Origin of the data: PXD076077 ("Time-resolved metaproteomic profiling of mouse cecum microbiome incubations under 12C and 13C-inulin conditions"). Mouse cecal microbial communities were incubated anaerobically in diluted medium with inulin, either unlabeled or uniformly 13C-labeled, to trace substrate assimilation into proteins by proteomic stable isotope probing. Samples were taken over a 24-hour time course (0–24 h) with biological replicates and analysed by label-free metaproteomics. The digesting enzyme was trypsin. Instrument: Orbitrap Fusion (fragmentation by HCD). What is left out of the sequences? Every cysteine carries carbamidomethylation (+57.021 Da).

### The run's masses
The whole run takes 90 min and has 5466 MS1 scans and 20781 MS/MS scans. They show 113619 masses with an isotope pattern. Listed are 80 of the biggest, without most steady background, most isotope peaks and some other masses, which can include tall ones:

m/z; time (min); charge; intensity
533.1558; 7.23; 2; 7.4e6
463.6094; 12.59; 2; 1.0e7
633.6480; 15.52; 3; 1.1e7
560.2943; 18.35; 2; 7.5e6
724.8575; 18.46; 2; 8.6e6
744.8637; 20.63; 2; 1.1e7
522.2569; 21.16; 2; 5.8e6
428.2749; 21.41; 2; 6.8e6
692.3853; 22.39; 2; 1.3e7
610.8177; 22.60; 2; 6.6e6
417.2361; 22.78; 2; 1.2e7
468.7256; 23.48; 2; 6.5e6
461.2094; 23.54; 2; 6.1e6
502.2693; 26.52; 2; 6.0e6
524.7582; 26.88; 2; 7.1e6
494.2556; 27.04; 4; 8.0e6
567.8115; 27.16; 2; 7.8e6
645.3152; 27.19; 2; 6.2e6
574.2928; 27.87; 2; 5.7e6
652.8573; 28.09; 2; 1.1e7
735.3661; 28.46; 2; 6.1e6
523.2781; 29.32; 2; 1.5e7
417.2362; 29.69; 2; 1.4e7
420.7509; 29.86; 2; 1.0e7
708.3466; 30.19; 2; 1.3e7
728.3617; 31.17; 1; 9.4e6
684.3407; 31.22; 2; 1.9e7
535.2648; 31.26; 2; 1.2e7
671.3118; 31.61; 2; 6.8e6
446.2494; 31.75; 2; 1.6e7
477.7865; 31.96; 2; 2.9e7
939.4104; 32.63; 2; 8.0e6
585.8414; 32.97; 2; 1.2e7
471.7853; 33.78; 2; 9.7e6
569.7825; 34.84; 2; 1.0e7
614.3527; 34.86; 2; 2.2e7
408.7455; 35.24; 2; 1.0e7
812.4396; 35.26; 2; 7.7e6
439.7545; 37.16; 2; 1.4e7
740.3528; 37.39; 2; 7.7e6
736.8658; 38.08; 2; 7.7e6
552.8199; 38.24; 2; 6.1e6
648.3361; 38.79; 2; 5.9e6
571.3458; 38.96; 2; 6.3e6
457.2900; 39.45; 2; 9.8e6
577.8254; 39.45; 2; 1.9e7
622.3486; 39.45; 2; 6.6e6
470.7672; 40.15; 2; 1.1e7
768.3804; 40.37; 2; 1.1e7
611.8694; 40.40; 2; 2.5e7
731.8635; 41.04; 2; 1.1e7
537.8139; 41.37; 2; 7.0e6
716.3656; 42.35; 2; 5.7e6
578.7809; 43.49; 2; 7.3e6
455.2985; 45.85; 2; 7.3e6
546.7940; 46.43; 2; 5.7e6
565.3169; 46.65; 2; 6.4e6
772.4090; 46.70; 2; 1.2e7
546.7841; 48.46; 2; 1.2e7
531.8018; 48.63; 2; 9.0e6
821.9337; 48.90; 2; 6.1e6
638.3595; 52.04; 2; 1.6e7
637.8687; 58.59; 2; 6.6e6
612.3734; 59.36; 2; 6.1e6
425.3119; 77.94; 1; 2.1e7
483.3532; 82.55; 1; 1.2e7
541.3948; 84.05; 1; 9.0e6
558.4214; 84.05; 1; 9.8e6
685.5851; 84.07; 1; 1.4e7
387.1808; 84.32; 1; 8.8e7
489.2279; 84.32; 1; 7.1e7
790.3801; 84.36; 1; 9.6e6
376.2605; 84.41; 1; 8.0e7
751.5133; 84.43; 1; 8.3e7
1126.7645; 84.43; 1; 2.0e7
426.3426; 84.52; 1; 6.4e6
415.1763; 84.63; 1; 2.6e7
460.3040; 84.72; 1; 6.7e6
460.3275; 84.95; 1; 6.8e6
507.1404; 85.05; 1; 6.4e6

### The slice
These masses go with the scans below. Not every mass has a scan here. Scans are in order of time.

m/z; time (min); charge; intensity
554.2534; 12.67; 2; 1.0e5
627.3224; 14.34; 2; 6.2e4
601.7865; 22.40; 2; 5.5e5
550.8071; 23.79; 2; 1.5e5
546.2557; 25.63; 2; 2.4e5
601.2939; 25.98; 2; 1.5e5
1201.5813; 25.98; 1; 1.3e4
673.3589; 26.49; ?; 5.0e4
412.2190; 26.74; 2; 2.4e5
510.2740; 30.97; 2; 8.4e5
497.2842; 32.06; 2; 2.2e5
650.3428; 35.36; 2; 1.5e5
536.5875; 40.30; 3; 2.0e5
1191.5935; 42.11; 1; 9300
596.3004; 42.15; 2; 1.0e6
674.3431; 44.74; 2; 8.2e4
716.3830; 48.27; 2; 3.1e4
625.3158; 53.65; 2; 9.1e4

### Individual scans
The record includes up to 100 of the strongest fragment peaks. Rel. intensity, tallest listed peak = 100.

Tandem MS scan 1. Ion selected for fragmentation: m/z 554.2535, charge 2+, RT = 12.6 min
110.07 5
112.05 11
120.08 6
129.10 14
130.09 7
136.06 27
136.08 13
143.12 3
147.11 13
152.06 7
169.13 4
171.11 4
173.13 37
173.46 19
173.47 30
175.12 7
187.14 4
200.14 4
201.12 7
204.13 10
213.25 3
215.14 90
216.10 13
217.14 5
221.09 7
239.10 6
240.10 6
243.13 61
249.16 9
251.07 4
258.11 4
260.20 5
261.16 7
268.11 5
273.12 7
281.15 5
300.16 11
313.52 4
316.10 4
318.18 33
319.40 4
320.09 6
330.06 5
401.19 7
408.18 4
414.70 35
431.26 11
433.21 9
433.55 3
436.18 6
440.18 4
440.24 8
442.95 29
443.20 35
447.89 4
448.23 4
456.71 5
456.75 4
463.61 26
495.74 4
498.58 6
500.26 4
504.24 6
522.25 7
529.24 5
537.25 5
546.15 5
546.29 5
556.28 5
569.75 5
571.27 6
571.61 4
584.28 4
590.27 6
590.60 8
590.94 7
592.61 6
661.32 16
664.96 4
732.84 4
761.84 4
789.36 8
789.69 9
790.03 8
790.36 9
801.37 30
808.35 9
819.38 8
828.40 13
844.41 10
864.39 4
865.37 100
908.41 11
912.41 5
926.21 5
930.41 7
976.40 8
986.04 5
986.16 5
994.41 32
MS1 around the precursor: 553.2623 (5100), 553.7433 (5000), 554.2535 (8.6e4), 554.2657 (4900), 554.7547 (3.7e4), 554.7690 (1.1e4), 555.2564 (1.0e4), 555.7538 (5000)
Fragment assignments: y1 147.11; y2 204.13; y3 261.16; y4 318.18; y5 431.26; y6 546.29; y7 661.32; y8 808.35; y9 865.37; y10 994.41; b2 243.13; b3 300.16; y1-H2O 129.10; y1-NH3 130.09; y9-CH4SO 801.37; y10-CH4SO 930.41; y10-H2O 976.40; a2 215.14; p-CH4SO^2+ 522.25; internal GM(ox)D 320.09
Suggested sequence: IEGM(ox)DDIGGGK
Confidence: low
Other contenders: IEGM(ox)DDLGGGK, low
Mass alone cannot separate the I and L versions.

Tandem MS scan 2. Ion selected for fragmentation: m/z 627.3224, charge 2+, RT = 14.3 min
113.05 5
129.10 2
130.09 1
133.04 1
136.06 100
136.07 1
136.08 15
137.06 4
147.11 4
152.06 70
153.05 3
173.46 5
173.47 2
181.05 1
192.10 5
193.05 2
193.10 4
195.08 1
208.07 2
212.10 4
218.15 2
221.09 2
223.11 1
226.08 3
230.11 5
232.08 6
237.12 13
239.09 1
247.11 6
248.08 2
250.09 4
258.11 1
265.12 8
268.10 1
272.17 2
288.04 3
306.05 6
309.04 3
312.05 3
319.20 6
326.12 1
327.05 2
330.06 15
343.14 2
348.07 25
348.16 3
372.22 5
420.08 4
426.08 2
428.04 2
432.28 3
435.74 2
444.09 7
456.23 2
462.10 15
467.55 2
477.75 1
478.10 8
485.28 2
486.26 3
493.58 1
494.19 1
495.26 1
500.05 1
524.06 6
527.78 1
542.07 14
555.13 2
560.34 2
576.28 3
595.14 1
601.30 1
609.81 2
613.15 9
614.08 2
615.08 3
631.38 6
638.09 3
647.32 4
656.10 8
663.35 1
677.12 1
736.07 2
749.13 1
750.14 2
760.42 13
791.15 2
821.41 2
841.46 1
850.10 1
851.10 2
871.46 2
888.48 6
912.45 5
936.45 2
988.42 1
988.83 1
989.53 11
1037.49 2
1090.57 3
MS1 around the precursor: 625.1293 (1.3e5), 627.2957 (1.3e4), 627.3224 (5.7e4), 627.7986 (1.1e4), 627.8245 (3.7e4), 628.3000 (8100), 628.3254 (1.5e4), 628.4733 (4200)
Fragment assignments: y1 147.11; y2 218.15; y3 319.20; y4 432.28; y5 560.34; y6 631.38; y7 760.42; y8 888.48; y9 989.53; y9^2+ 495.26; y10 1090.57; b2 265.12; y1-H2O 129.10; y1-NH3 130.09; y8-NH3 871.46; y8-H2O^2+ 435.74; y9-H2O^2+ 486.26; b2-H2O 247.11; b3-H2O 348.16; a2 237.12; imm. Y 136.08
Suggested sequence: YTTQEAQITAK
Confidence: high

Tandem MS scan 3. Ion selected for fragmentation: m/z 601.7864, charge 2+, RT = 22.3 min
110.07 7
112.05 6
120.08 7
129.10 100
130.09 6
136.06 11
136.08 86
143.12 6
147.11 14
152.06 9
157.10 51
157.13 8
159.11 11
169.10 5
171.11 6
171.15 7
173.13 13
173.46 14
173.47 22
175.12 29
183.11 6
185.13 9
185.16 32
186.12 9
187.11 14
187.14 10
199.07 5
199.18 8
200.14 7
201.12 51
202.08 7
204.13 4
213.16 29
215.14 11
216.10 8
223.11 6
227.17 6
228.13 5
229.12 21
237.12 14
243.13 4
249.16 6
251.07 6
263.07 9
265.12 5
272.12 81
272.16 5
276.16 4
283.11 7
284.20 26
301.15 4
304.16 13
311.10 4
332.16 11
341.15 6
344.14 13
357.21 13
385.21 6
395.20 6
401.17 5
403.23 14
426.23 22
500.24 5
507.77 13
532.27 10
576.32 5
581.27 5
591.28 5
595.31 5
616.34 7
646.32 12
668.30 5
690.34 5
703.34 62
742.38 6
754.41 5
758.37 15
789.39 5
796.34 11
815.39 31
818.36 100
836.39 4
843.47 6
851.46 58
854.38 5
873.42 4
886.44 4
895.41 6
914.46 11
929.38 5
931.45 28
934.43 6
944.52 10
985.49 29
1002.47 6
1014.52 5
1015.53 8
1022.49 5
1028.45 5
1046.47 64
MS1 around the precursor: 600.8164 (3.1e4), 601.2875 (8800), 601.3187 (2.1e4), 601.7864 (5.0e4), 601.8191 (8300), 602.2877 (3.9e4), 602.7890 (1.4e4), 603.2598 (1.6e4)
Fragment assignments: y1 175.12; y2 304.16; y3 403.23; y4 532.27; y5 646.32; y6 703.34; y7 818.36; y8 931.45; y9 1046.47; b2 157.10; b3 272.12; b4 385.21; b5 500.24; b10 1028.45; a2 129.10; a4 357.21; internal DLD 344.14; internal DLDG 401.17
Suggested sequence: GVDLDGNEVER
Confidence: high

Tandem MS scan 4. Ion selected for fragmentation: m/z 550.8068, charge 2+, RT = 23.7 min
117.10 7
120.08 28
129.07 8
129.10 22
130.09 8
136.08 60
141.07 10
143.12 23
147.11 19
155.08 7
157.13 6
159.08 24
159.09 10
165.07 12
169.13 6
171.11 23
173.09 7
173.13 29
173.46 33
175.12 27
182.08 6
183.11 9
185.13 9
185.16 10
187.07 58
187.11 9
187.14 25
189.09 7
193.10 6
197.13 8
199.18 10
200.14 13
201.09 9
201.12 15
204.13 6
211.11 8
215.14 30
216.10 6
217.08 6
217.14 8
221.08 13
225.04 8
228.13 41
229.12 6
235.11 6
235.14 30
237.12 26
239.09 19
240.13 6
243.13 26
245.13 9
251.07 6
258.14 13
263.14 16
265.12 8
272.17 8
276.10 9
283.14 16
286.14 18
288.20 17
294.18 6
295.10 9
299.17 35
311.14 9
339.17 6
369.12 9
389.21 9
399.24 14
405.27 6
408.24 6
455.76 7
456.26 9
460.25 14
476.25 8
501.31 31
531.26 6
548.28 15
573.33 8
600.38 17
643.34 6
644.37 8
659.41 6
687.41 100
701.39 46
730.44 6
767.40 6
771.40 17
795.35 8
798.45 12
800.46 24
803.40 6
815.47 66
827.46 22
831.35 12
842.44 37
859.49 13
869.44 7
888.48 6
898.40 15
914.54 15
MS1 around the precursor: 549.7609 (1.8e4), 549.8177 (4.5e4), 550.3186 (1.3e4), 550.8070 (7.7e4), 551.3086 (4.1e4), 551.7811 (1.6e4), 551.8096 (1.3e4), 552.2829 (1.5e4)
Fragment assignments: y1 175.12; y2 288.20; y4 501.31; y5 600.38; y6 687.41; y7 815.47; y7^2+ 408.24; y8 914.54; b2 187.07; b3 286.14; y7-NH3 798.45; y7-H2O^2+ 399.24; a2 159.08; a3 258.14
Suggested sequence: GEVQSVNVLR
Confidence: high

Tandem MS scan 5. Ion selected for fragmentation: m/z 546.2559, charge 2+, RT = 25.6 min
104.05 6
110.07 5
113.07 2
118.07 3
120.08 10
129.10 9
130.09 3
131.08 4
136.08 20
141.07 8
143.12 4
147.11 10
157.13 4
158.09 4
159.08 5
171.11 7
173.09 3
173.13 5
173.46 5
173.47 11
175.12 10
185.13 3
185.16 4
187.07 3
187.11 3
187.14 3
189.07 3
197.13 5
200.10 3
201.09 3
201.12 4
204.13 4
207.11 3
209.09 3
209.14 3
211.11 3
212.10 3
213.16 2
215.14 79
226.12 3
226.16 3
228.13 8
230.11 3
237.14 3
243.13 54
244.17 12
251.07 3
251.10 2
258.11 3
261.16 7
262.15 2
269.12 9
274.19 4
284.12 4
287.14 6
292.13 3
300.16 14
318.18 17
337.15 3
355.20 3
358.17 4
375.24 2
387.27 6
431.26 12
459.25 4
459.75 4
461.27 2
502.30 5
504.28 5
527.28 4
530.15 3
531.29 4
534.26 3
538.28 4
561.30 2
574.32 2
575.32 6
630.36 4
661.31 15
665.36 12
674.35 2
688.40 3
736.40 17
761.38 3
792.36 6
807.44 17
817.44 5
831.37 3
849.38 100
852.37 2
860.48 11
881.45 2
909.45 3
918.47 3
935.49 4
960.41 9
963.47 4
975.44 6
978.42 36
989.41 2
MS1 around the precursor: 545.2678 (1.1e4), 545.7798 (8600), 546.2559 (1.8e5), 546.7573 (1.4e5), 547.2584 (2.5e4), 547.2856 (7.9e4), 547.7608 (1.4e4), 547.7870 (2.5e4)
Fragment assignments: y1 147.11; y2 204.13; y3 261.16; y4 318.18; y5 431.26; y7 661.31; y8 792.36; y9 849.38; y10 978.42; b2 243.13; b3 300.16; y1-H2O 129.10; y1-NH3 130.09; y2-NH3 187.11; y10-H2O 960.41; a2 215.14; internal IG-CO 143.12; internal EG-CO 159.08; internal IG 171.11; internal EG 187.07; internal GM 189.07; internal IGG 228.13; imm. M 104.05
Suggested sequence: IEGMDDIGGGK
Confidence: low
Other contenders: IEGMDDLGGGK, low
Mass alone cannot separate the I and L versions.

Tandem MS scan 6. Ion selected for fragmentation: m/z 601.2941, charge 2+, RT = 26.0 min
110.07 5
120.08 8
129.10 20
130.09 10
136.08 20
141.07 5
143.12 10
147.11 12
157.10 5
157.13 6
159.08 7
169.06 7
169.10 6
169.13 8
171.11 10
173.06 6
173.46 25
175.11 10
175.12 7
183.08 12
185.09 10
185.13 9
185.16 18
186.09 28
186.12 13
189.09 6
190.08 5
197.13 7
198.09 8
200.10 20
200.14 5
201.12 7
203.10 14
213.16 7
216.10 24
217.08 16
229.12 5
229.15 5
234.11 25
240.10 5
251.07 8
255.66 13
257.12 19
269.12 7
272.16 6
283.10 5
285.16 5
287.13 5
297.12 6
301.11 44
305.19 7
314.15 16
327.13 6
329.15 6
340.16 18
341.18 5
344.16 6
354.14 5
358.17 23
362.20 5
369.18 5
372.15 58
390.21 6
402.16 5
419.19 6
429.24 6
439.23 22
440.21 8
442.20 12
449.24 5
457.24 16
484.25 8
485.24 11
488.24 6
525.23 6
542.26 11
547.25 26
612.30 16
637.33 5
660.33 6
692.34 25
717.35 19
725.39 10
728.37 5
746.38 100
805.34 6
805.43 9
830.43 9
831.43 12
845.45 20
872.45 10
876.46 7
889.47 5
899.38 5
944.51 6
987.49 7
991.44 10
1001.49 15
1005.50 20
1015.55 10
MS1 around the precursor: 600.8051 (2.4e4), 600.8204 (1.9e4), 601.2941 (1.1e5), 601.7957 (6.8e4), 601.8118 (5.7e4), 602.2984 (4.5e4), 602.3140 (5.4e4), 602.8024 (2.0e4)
Fragment assignments: y2 234.11; y4 419.19; y6 547.25; y7 660.33; y8 717.35; y9 830.43; b2 173.06; b3 301.11; b4 372.15; b5 485.24; b6 542.26; y2-H2O 216.10; y2-NH3 217.08; y3-H2O 344.16; y4-NH3 402.16; b3-H2O 283.10; b4-H2O 354.14; b6-NH3 525.23; b7-H2O 637.33; a5 457.24; internal GAG 186.09; internal GQA 257.12; internal GQQ 314.15
Suggested sequence: DGQAIGIGAGQQS
Confidence: high

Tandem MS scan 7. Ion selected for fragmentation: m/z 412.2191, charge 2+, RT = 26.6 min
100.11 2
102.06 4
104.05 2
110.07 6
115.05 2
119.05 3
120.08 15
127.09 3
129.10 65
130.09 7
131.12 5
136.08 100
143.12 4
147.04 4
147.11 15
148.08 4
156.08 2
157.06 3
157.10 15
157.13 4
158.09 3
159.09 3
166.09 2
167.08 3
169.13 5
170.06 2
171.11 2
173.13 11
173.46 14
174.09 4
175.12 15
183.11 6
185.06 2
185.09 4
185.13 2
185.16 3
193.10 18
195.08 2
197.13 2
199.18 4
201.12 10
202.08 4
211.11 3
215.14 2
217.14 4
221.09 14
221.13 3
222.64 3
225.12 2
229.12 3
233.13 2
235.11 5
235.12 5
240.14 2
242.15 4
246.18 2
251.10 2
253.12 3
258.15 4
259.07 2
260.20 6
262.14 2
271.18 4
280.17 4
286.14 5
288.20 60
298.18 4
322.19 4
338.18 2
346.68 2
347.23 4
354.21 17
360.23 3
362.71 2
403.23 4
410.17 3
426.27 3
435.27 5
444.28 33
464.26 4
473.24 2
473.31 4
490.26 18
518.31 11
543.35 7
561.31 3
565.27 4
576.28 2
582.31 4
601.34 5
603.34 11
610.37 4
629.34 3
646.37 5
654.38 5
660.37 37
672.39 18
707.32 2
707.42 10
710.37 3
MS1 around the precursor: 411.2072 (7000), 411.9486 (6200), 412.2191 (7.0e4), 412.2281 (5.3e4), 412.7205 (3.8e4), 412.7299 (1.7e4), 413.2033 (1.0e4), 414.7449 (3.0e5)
Fragment assignments: y1 175.12; y2 288.20; y3 403.23; y4 490.26; y5 603.34; y6 660.37; b2 221.09; y1-NH3 158.09; y2-NH3 271.18; y4-NH3 473.24; a2 193.10; internal GIS-H2O 240.14; internal GIS 258.15; imm. Y 136.08
Suggested sequence: YGISDIR
Confidence: high

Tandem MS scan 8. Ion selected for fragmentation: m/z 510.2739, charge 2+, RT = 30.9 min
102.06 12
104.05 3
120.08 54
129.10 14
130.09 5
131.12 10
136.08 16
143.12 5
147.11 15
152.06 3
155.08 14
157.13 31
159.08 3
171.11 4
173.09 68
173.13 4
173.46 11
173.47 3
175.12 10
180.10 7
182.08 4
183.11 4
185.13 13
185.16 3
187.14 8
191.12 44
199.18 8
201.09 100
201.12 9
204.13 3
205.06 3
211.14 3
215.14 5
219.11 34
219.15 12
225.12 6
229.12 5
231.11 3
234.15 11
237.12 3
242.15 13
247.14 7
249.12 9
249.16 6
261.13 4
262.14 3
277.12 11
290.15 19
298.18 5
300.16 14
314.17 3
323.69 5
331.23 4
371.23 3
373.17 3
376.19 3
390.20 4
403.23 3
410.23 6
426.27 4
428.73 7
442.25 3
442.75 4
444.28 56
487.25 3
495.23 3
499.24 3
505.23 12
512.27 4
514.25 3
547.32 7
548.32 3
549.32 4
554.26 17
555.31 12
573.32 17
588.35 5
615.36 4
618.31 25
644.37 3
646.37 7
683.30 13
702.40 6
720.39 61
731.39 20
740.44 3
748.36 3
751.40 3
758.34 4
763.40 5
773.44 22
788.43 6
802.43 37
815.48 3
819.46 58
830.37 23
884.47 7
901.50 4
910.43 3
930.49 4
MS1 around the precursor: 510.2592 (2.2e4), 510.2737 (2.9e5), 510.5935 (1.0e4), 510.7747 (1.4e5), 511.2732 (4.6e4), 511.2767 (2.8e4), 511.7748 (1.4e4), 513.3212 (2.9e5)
Fragment assignments: y1 147.11; y2 234.15; y4 444.28; y5 573.32; y6 720.39; y7 819.46; y7^2+ 410.23; b2 201.09; b3 300.16; y1-H2O 129.10; y1-NH3 130.09; y4-H2O 426.27; y5-H2O 555.31; y7-NH3 802.43; y8-H2O 930.49; a2 173.09; internal LS-CO 173.13; internal LS-H2O 183.11; internal LS 201.12; internal PL 211.14; internal VF-CO 219.15; internal EV 229.12; internal VF 247.14; internal FE-CO 249.12; internal FE 277.12; internal PLS 298.18; internal EVF 376.19; internal FEPL 487.25; internal EVFE 505.23; imm. E 102.06; imm. F 120.08
Suggested sequence: AEVFEPLSK
Confidence: high

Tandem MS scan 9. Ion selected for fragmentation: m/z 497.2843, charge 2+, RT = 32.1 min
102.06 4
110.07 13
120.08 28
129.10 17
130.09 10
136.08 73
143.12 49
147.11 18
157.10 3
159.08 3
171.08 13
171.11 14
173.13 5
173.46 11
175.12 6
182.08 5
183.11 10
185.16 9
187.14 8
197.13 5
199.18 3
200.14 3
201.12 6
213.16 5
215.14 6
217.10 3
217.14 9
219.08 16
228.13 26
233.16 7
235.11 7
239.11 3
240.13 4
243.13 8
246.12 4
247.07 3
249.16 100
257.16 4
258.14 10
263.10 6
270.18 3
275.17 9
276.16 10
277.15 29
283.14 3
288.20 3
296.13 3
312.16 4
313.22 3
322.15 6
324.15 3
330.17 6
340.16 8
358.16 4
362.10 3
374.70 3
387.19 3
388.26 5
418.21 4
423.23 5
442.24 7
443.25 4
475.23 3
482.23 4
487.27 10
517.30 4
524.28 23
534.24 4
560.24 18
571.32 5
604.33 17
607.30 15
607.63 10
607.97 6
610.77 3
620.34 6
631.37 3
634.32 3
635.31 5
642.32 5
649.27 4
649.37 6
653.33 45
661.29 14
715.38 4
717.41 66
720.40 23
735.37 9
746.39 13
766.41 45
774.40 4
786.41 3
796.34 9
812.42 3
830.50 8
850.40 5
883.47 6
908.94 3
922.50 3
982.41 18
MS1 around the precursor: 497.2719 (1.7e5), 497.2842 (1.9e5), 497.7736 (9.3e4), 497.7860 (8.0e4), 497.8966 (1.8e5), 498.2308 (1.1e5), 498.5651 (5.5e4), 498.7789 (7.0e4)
Fragment assignments: y1 147.11; y2 275.17; y3 388.26; y4 517.30; y5 604.33; y6 717.41; y7 830.50; b2 277.15; y1-H2O 129.10; y1-NH3 130.09; y2-H2O 257.16; y2-NH3 258.14; a2 249.16; internal LSE-H2O 312.16; internal LSE 330.17; internal ILSE 443.25; imm. E 102.06; imm. Y 136.08
Suggested sequence: YILSEIQK
Confidence: high

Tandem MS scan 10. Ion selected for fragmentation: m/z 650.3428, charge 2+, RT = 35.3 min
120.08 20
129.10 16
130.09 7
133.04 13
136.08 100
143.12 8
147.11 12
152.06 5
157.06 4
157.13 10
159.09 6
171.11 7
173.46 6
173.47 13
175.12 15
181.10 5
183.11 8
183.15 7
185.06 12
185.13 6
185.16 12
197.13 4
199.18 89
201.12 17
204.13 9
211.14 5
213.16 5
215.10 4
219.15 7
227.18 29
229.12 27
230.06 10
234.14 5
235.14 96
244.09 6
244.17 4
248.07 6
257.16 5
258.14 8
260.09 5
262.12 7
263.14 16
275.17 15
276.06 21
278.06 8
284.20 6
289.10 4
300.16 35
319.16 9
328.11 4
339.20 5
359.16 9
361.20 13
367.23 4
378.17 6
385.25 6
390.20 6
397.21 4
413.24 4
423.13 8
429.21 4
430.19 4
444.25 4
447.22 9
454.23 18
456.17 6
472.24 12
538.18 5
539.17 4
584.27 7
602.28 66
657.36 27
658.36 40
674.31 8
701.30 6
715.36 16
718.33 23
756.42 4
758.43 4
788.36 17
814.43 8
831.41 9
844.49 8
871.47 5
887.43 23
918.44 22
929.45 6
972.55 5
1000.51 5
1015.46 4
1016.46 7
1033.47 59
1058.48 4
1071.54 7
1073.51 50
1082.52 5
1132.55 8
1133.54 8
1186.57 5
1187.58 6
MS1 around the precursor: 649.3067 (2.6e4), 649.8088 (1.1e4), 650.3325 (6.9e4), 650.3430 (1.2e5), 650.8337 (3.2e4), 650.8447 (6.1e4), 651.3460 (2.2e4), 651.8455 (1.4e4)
Fragment assignments: y1 147.11; y2 275.17; y3 390.20; y5 602.28; y6 715.36; y7 814.43; y8 929.45; y10 1073.51; b2 227.18; b3 284.20; y1-H2O 129.10; y1-NH3 130.09; y2-H2O 257.16; y2-NH3 258.14; y5-H2O 584.27; a2 199.18; internal GSD 260.09; internal PDD 328.11; internal GSDV 359.16; internal PDDQ 456.17
Suggested sequence: LIGSDVLPDDQK
Confidence: high

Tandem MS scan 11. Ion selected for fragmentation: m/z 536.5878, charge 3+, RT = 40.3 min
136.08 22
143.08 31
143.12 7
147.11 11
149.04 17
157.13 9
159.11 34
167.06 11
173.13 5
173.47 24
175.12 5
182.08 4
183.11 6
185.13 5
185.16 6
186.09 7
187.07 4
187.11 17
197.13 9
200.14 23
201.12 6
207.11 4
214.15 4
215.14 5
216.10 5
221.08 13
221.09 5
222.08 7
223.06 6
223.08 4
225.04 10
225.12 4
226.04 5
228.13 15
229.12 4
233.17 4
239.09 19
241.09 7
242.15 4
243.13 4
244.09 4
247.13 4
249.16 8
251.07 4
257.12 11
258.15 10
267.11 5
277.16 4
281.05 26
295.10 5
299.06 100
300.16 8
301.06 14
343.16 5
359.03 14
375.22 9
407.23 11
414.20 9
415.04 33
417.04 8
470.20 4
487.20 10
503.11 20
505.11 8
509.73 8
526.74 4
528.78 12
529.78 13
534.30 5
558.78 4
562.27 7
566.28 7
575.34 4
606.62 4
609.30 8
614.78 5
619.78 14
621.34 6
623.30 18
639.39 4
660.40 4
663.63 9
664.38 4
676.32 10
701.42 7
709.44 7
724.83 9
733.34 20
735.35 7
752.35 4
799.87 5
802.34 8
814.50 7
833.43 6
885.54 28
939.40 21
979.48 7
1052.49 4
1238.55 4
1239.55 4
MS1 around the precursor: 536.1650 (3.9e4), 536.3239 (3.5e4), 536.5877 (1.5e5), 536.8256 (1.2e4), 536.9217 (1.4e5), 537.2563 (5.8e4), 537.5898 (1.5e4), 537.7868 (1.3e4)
Fragment assignments: y2 221.09; y4 487.20; y7 802.34; y8 939.40; y8^2+ 470.20; y9 1052.49; y9^2+ 526.74; y10^2+ 562.27; y11 1238.55; y11^2+ 619.78; y12^2+ 676.32; y13^2+ 733.34; b2 143.08; b3 257.12; y13-NH3^2+ 724.83; y11 13C 1239.55
Suggested sequence: AANLDAIHDTVHEMA
Confidence: high

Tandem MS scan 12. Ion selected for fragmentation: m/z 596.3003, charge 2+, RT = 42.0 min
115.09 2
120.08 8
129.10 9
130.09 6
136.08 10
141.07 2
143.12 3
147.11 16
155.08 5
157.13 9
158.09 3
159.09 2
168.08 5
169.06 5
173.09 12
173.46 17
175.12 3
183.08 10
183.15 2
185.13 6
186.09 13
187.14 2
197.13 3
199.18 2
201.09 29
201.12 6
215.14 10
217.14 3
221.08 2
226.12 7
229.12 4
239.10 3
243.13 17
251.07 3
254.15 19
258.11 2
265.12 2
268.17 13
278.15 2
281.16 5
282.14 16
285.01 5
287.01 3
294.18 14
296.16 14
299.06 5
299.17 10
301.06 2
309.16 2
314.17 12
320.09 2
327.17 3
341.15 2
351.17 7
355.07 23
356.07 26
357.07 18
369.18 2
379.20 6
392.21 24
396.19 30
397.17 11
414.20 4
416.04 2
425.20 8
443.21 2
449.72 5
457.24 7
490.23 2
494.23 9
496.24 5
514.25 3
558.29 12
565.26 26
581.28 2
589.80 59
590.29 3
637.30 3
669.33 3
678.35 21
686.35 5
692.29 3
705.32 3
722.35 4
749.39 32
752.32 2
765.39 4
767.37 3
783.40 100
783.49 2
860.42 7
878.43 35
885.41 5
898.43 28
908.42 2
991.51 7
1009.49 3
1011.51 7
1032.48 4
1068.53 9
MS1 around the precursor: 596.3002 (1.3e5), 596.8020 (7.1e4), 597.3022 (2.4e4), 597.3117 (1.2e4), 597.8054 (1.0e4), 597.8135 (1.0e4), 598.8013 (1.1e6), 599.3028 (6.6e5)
Fragment assignments: y1 147.11; y2 278.15; y3 379.20; y4 494.23; y5 565.26; y6 678.35; y7 749.39; y8 878.43; y9 991.51; b2 201.09; b3 314.17; b4 443.21; b5 514.25; y1-H2O 129.10; y1-NH3 130.09; y8-H2O 860.42; b2-H2O 183.08; b3-H2O 296.16; b4-H2O 425.20; b5-H2O 496.24; a2 173.09
Suggested sequence: EAIEAIADTMK
Confidence: high

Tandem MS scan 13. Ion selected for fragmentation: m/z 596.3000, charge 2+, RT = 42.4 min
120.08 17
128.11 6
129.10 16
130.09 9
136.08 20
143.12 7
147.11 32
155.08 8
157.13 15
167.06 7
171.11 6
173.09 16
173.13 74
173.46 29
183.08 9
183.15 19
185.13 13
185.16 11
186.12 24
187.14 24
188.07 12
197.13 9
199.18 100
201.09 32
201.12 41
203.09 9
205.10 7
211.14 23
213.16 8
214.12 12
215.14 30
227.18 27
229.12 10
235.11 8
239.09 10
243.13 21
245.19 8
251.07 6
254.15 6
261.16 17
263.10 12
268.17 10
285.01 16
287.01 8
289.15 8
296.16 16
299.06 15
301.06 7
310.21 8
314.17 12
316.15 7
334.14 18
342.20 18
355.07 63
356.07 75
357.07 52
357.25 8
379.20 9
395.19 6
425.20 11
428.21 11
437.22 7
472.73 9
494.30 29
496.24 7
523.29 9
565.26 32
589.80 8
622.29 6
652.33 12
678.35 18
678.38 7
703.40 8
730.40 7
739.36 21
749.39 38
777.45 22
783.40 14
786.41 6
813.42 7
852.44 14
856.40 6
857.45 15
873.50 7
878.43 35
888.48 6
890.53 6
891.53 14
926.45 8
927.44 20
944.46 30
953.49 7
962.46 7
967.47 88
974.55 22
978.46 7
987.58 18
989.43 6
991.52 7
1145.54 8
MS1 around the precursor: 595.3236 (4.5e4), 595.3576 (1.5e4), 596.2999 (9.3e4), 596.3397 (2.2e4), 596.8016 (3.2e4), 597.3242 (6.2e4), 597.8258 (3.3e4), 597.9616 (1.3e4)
The same precursor as scan 12 and at about the same time. The peaks in common include that scan's b3, y1, y3, y5, y6, y7, y8 and y9.
Fragment assignments: y1 147.11; y3 379.20; y5 565.26; y6 678.35; y7 749.39; y8 878.43; y9 991.52; b2 201.09; b3 314.17; y1-H2O 129.10; y1-NH3 130.09; b2-H2O 183.08; b3-H2O 296.16; b4-H2O 425.20; b5-H2O 496.24; a2 173.09
Suggested sequence: EAIEAIADTMK
Confidence: high

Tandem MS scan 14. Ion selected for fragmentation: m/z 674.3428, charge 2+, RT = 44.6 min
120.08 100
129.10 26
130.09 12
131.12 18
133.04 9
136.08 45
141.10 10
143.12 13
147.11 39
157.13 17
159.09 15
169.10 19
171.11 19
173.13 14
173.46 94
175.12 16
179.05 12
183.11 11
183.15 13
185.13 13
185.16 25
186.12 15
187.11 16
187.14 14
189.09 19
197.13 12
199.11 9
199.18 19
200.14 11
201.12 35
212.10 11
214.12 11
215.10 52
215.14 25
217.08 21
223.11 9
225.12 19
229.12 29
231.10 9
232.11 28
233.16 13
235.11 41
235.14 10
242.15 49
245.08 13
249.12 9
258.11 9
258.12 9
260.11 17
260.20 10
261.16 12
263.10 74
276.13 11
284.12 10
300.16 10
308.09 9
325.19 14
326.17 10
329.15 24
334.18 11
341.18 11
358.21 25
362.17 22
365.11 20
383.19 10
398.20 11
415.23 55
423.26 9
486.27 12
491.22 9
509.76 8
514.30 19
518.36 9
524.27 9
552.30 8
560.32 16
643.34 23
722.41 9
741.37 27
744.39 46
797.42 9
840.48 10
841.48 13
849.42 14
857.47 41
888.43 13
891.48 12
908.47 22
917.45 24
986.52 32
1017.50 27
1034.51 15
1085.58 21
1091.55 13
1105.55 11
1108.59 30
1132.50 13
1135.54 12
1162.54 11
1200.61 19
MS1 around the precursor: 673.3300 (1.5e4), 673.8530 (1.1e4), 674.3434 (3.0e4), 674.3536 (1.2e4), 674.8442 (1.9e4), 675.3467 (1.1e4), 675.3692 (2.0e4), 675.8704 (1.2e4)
Fragment assignments: y1 147.11; y2 261.16; y3 358.21; y4 415.23; y5 514.30; y6 643.34; y7 744.39; y8 857.47; y9 986.52; y10 1085.58; y11 1200.61; b2 263.10; b3 362.17; b4 491.22; y1-H2O 129.10; y1-NH3 130.09; y3-NH3 341.18; y4-NH3 398.20; a2 235.11; a3 334.18; internal EVGP 383.19; imm. F 120.08
Suggested sequence: FDVELTEVGPNK
Confidence: high

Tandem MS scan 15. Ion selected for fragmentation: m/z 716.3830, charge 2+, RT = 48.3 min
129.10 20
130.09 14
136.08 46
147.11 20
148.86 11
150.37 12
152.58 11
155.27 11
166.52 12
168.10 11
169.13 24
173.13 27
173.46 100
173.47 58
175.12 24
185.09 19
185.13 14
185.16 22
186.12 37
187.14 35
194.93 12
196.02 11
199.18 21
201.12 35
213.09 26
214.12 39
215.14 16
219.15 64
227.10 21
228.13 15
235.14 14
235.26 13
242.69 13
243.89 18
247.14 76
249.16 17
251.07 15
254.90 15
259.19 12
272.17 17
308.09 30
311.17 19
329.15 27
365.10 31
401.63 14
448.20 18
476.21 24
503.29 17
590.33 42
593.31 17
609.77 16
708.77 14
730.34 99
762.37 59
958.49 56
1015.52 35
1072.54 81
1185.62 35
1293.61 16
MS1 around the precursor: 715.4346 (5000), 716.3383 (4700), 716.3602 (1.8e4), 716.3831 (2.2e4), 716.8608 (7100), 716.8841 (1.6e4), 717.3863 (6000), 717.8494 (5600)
Fragment assignments: y1 175.12; y5 503.29; y6 590.33; y8 762.37; y10 958.49; y11 1015.52; y12 1072.54; y13 1185.62; y13^2+ 593.31; b2 247.14; a2 219.15; internal IGG 228.13; internal GGPV 311.17
Suggested sequence: FVIGGPVGDSGLTGR
Confidence: high

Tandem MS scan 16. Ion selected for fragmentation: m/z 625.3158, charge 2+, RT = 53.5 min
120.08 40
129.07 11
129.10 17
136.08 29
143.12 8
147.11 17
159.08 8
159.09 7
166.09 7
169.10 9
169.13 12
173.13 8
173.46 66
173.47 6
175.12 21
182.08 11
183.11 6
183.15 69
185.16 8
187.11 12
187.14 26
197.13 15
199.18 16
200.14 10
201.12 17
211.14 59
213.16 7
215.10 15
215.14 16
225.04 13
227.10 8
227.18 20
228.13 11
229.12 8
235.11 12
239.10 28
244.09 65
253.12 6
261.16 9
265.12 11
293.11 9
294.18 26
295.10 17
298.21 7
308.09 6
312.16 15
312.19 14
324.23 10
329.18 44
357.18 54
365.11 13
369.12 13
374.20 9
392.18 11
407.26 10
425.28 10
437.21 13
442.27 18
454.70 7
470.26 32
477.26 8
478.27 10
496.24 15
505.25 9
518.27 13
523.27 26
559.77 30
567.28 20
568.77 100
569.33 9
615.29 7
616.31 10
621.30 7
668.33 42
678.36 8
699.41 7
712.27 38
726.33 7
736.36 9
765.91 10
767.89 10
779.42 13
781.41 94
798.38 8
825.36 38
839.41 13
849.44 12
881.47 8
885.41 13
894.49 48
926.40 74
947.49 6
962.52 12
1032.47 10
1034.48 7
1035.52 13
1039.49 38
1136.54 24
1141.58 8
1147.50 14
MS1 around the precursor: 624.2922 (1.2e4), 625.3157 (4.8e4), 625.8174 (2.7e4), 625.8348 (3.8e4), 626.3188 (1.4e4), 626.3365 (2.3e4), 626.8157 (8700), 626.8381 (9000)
Fragment assignments: y1 175.12; y3 437.21; y5 712.27; y6 825.36; y7 926.40; y8 1039.49; y9 1136.54; y9^2+ 568.77; b2 211.14; b3 324.23; b4 425.28; y7-H2O^2+ 454.70; y9-H2O^2+ 559.77; b4-H2O 407.26; a2 183.15; p-H2O^2+ 616.31; internal PLT-H2O 294.18; internal PLT 312.19; imm. F 120.08
Suggested sequence: IPLTICDFDR
Confidence: high

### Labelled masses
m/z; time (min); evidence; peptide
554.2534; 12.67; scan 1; IEGM(ox)DDIGGGK (I or L uncertain)
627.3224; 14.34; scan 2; YTTQEAQITAK
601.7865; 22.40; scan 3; GVDLDGNEVER
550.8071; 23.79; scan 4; GEVQSVNVLR
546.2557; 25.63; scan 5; IEGMDDIGGGK (I or L uncertain)
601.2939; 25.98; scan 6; DGQAIGIGAGQQS
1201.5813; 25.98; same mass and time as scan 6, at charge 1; DGQAIGIGAGQQS
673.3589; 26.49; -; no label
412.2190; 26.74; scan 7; YGISDIR
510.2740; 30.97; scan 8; AEVFEPLSK
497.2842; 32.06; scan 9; YILSEIQK
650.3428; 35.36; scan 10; LIGSDVLPDDQK
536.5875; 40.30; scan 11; AANLDAIHDTVHEMA
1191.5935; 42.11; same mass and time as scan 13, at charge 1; EAIEAIADTMK
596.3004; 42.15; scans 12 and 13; EAIEAIADTMK
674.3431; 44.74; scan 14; FDVELTEVGPNK
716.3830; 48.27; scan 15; FVIGGPVGDSGLTGR
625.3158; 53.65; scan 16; IPLTICDFDR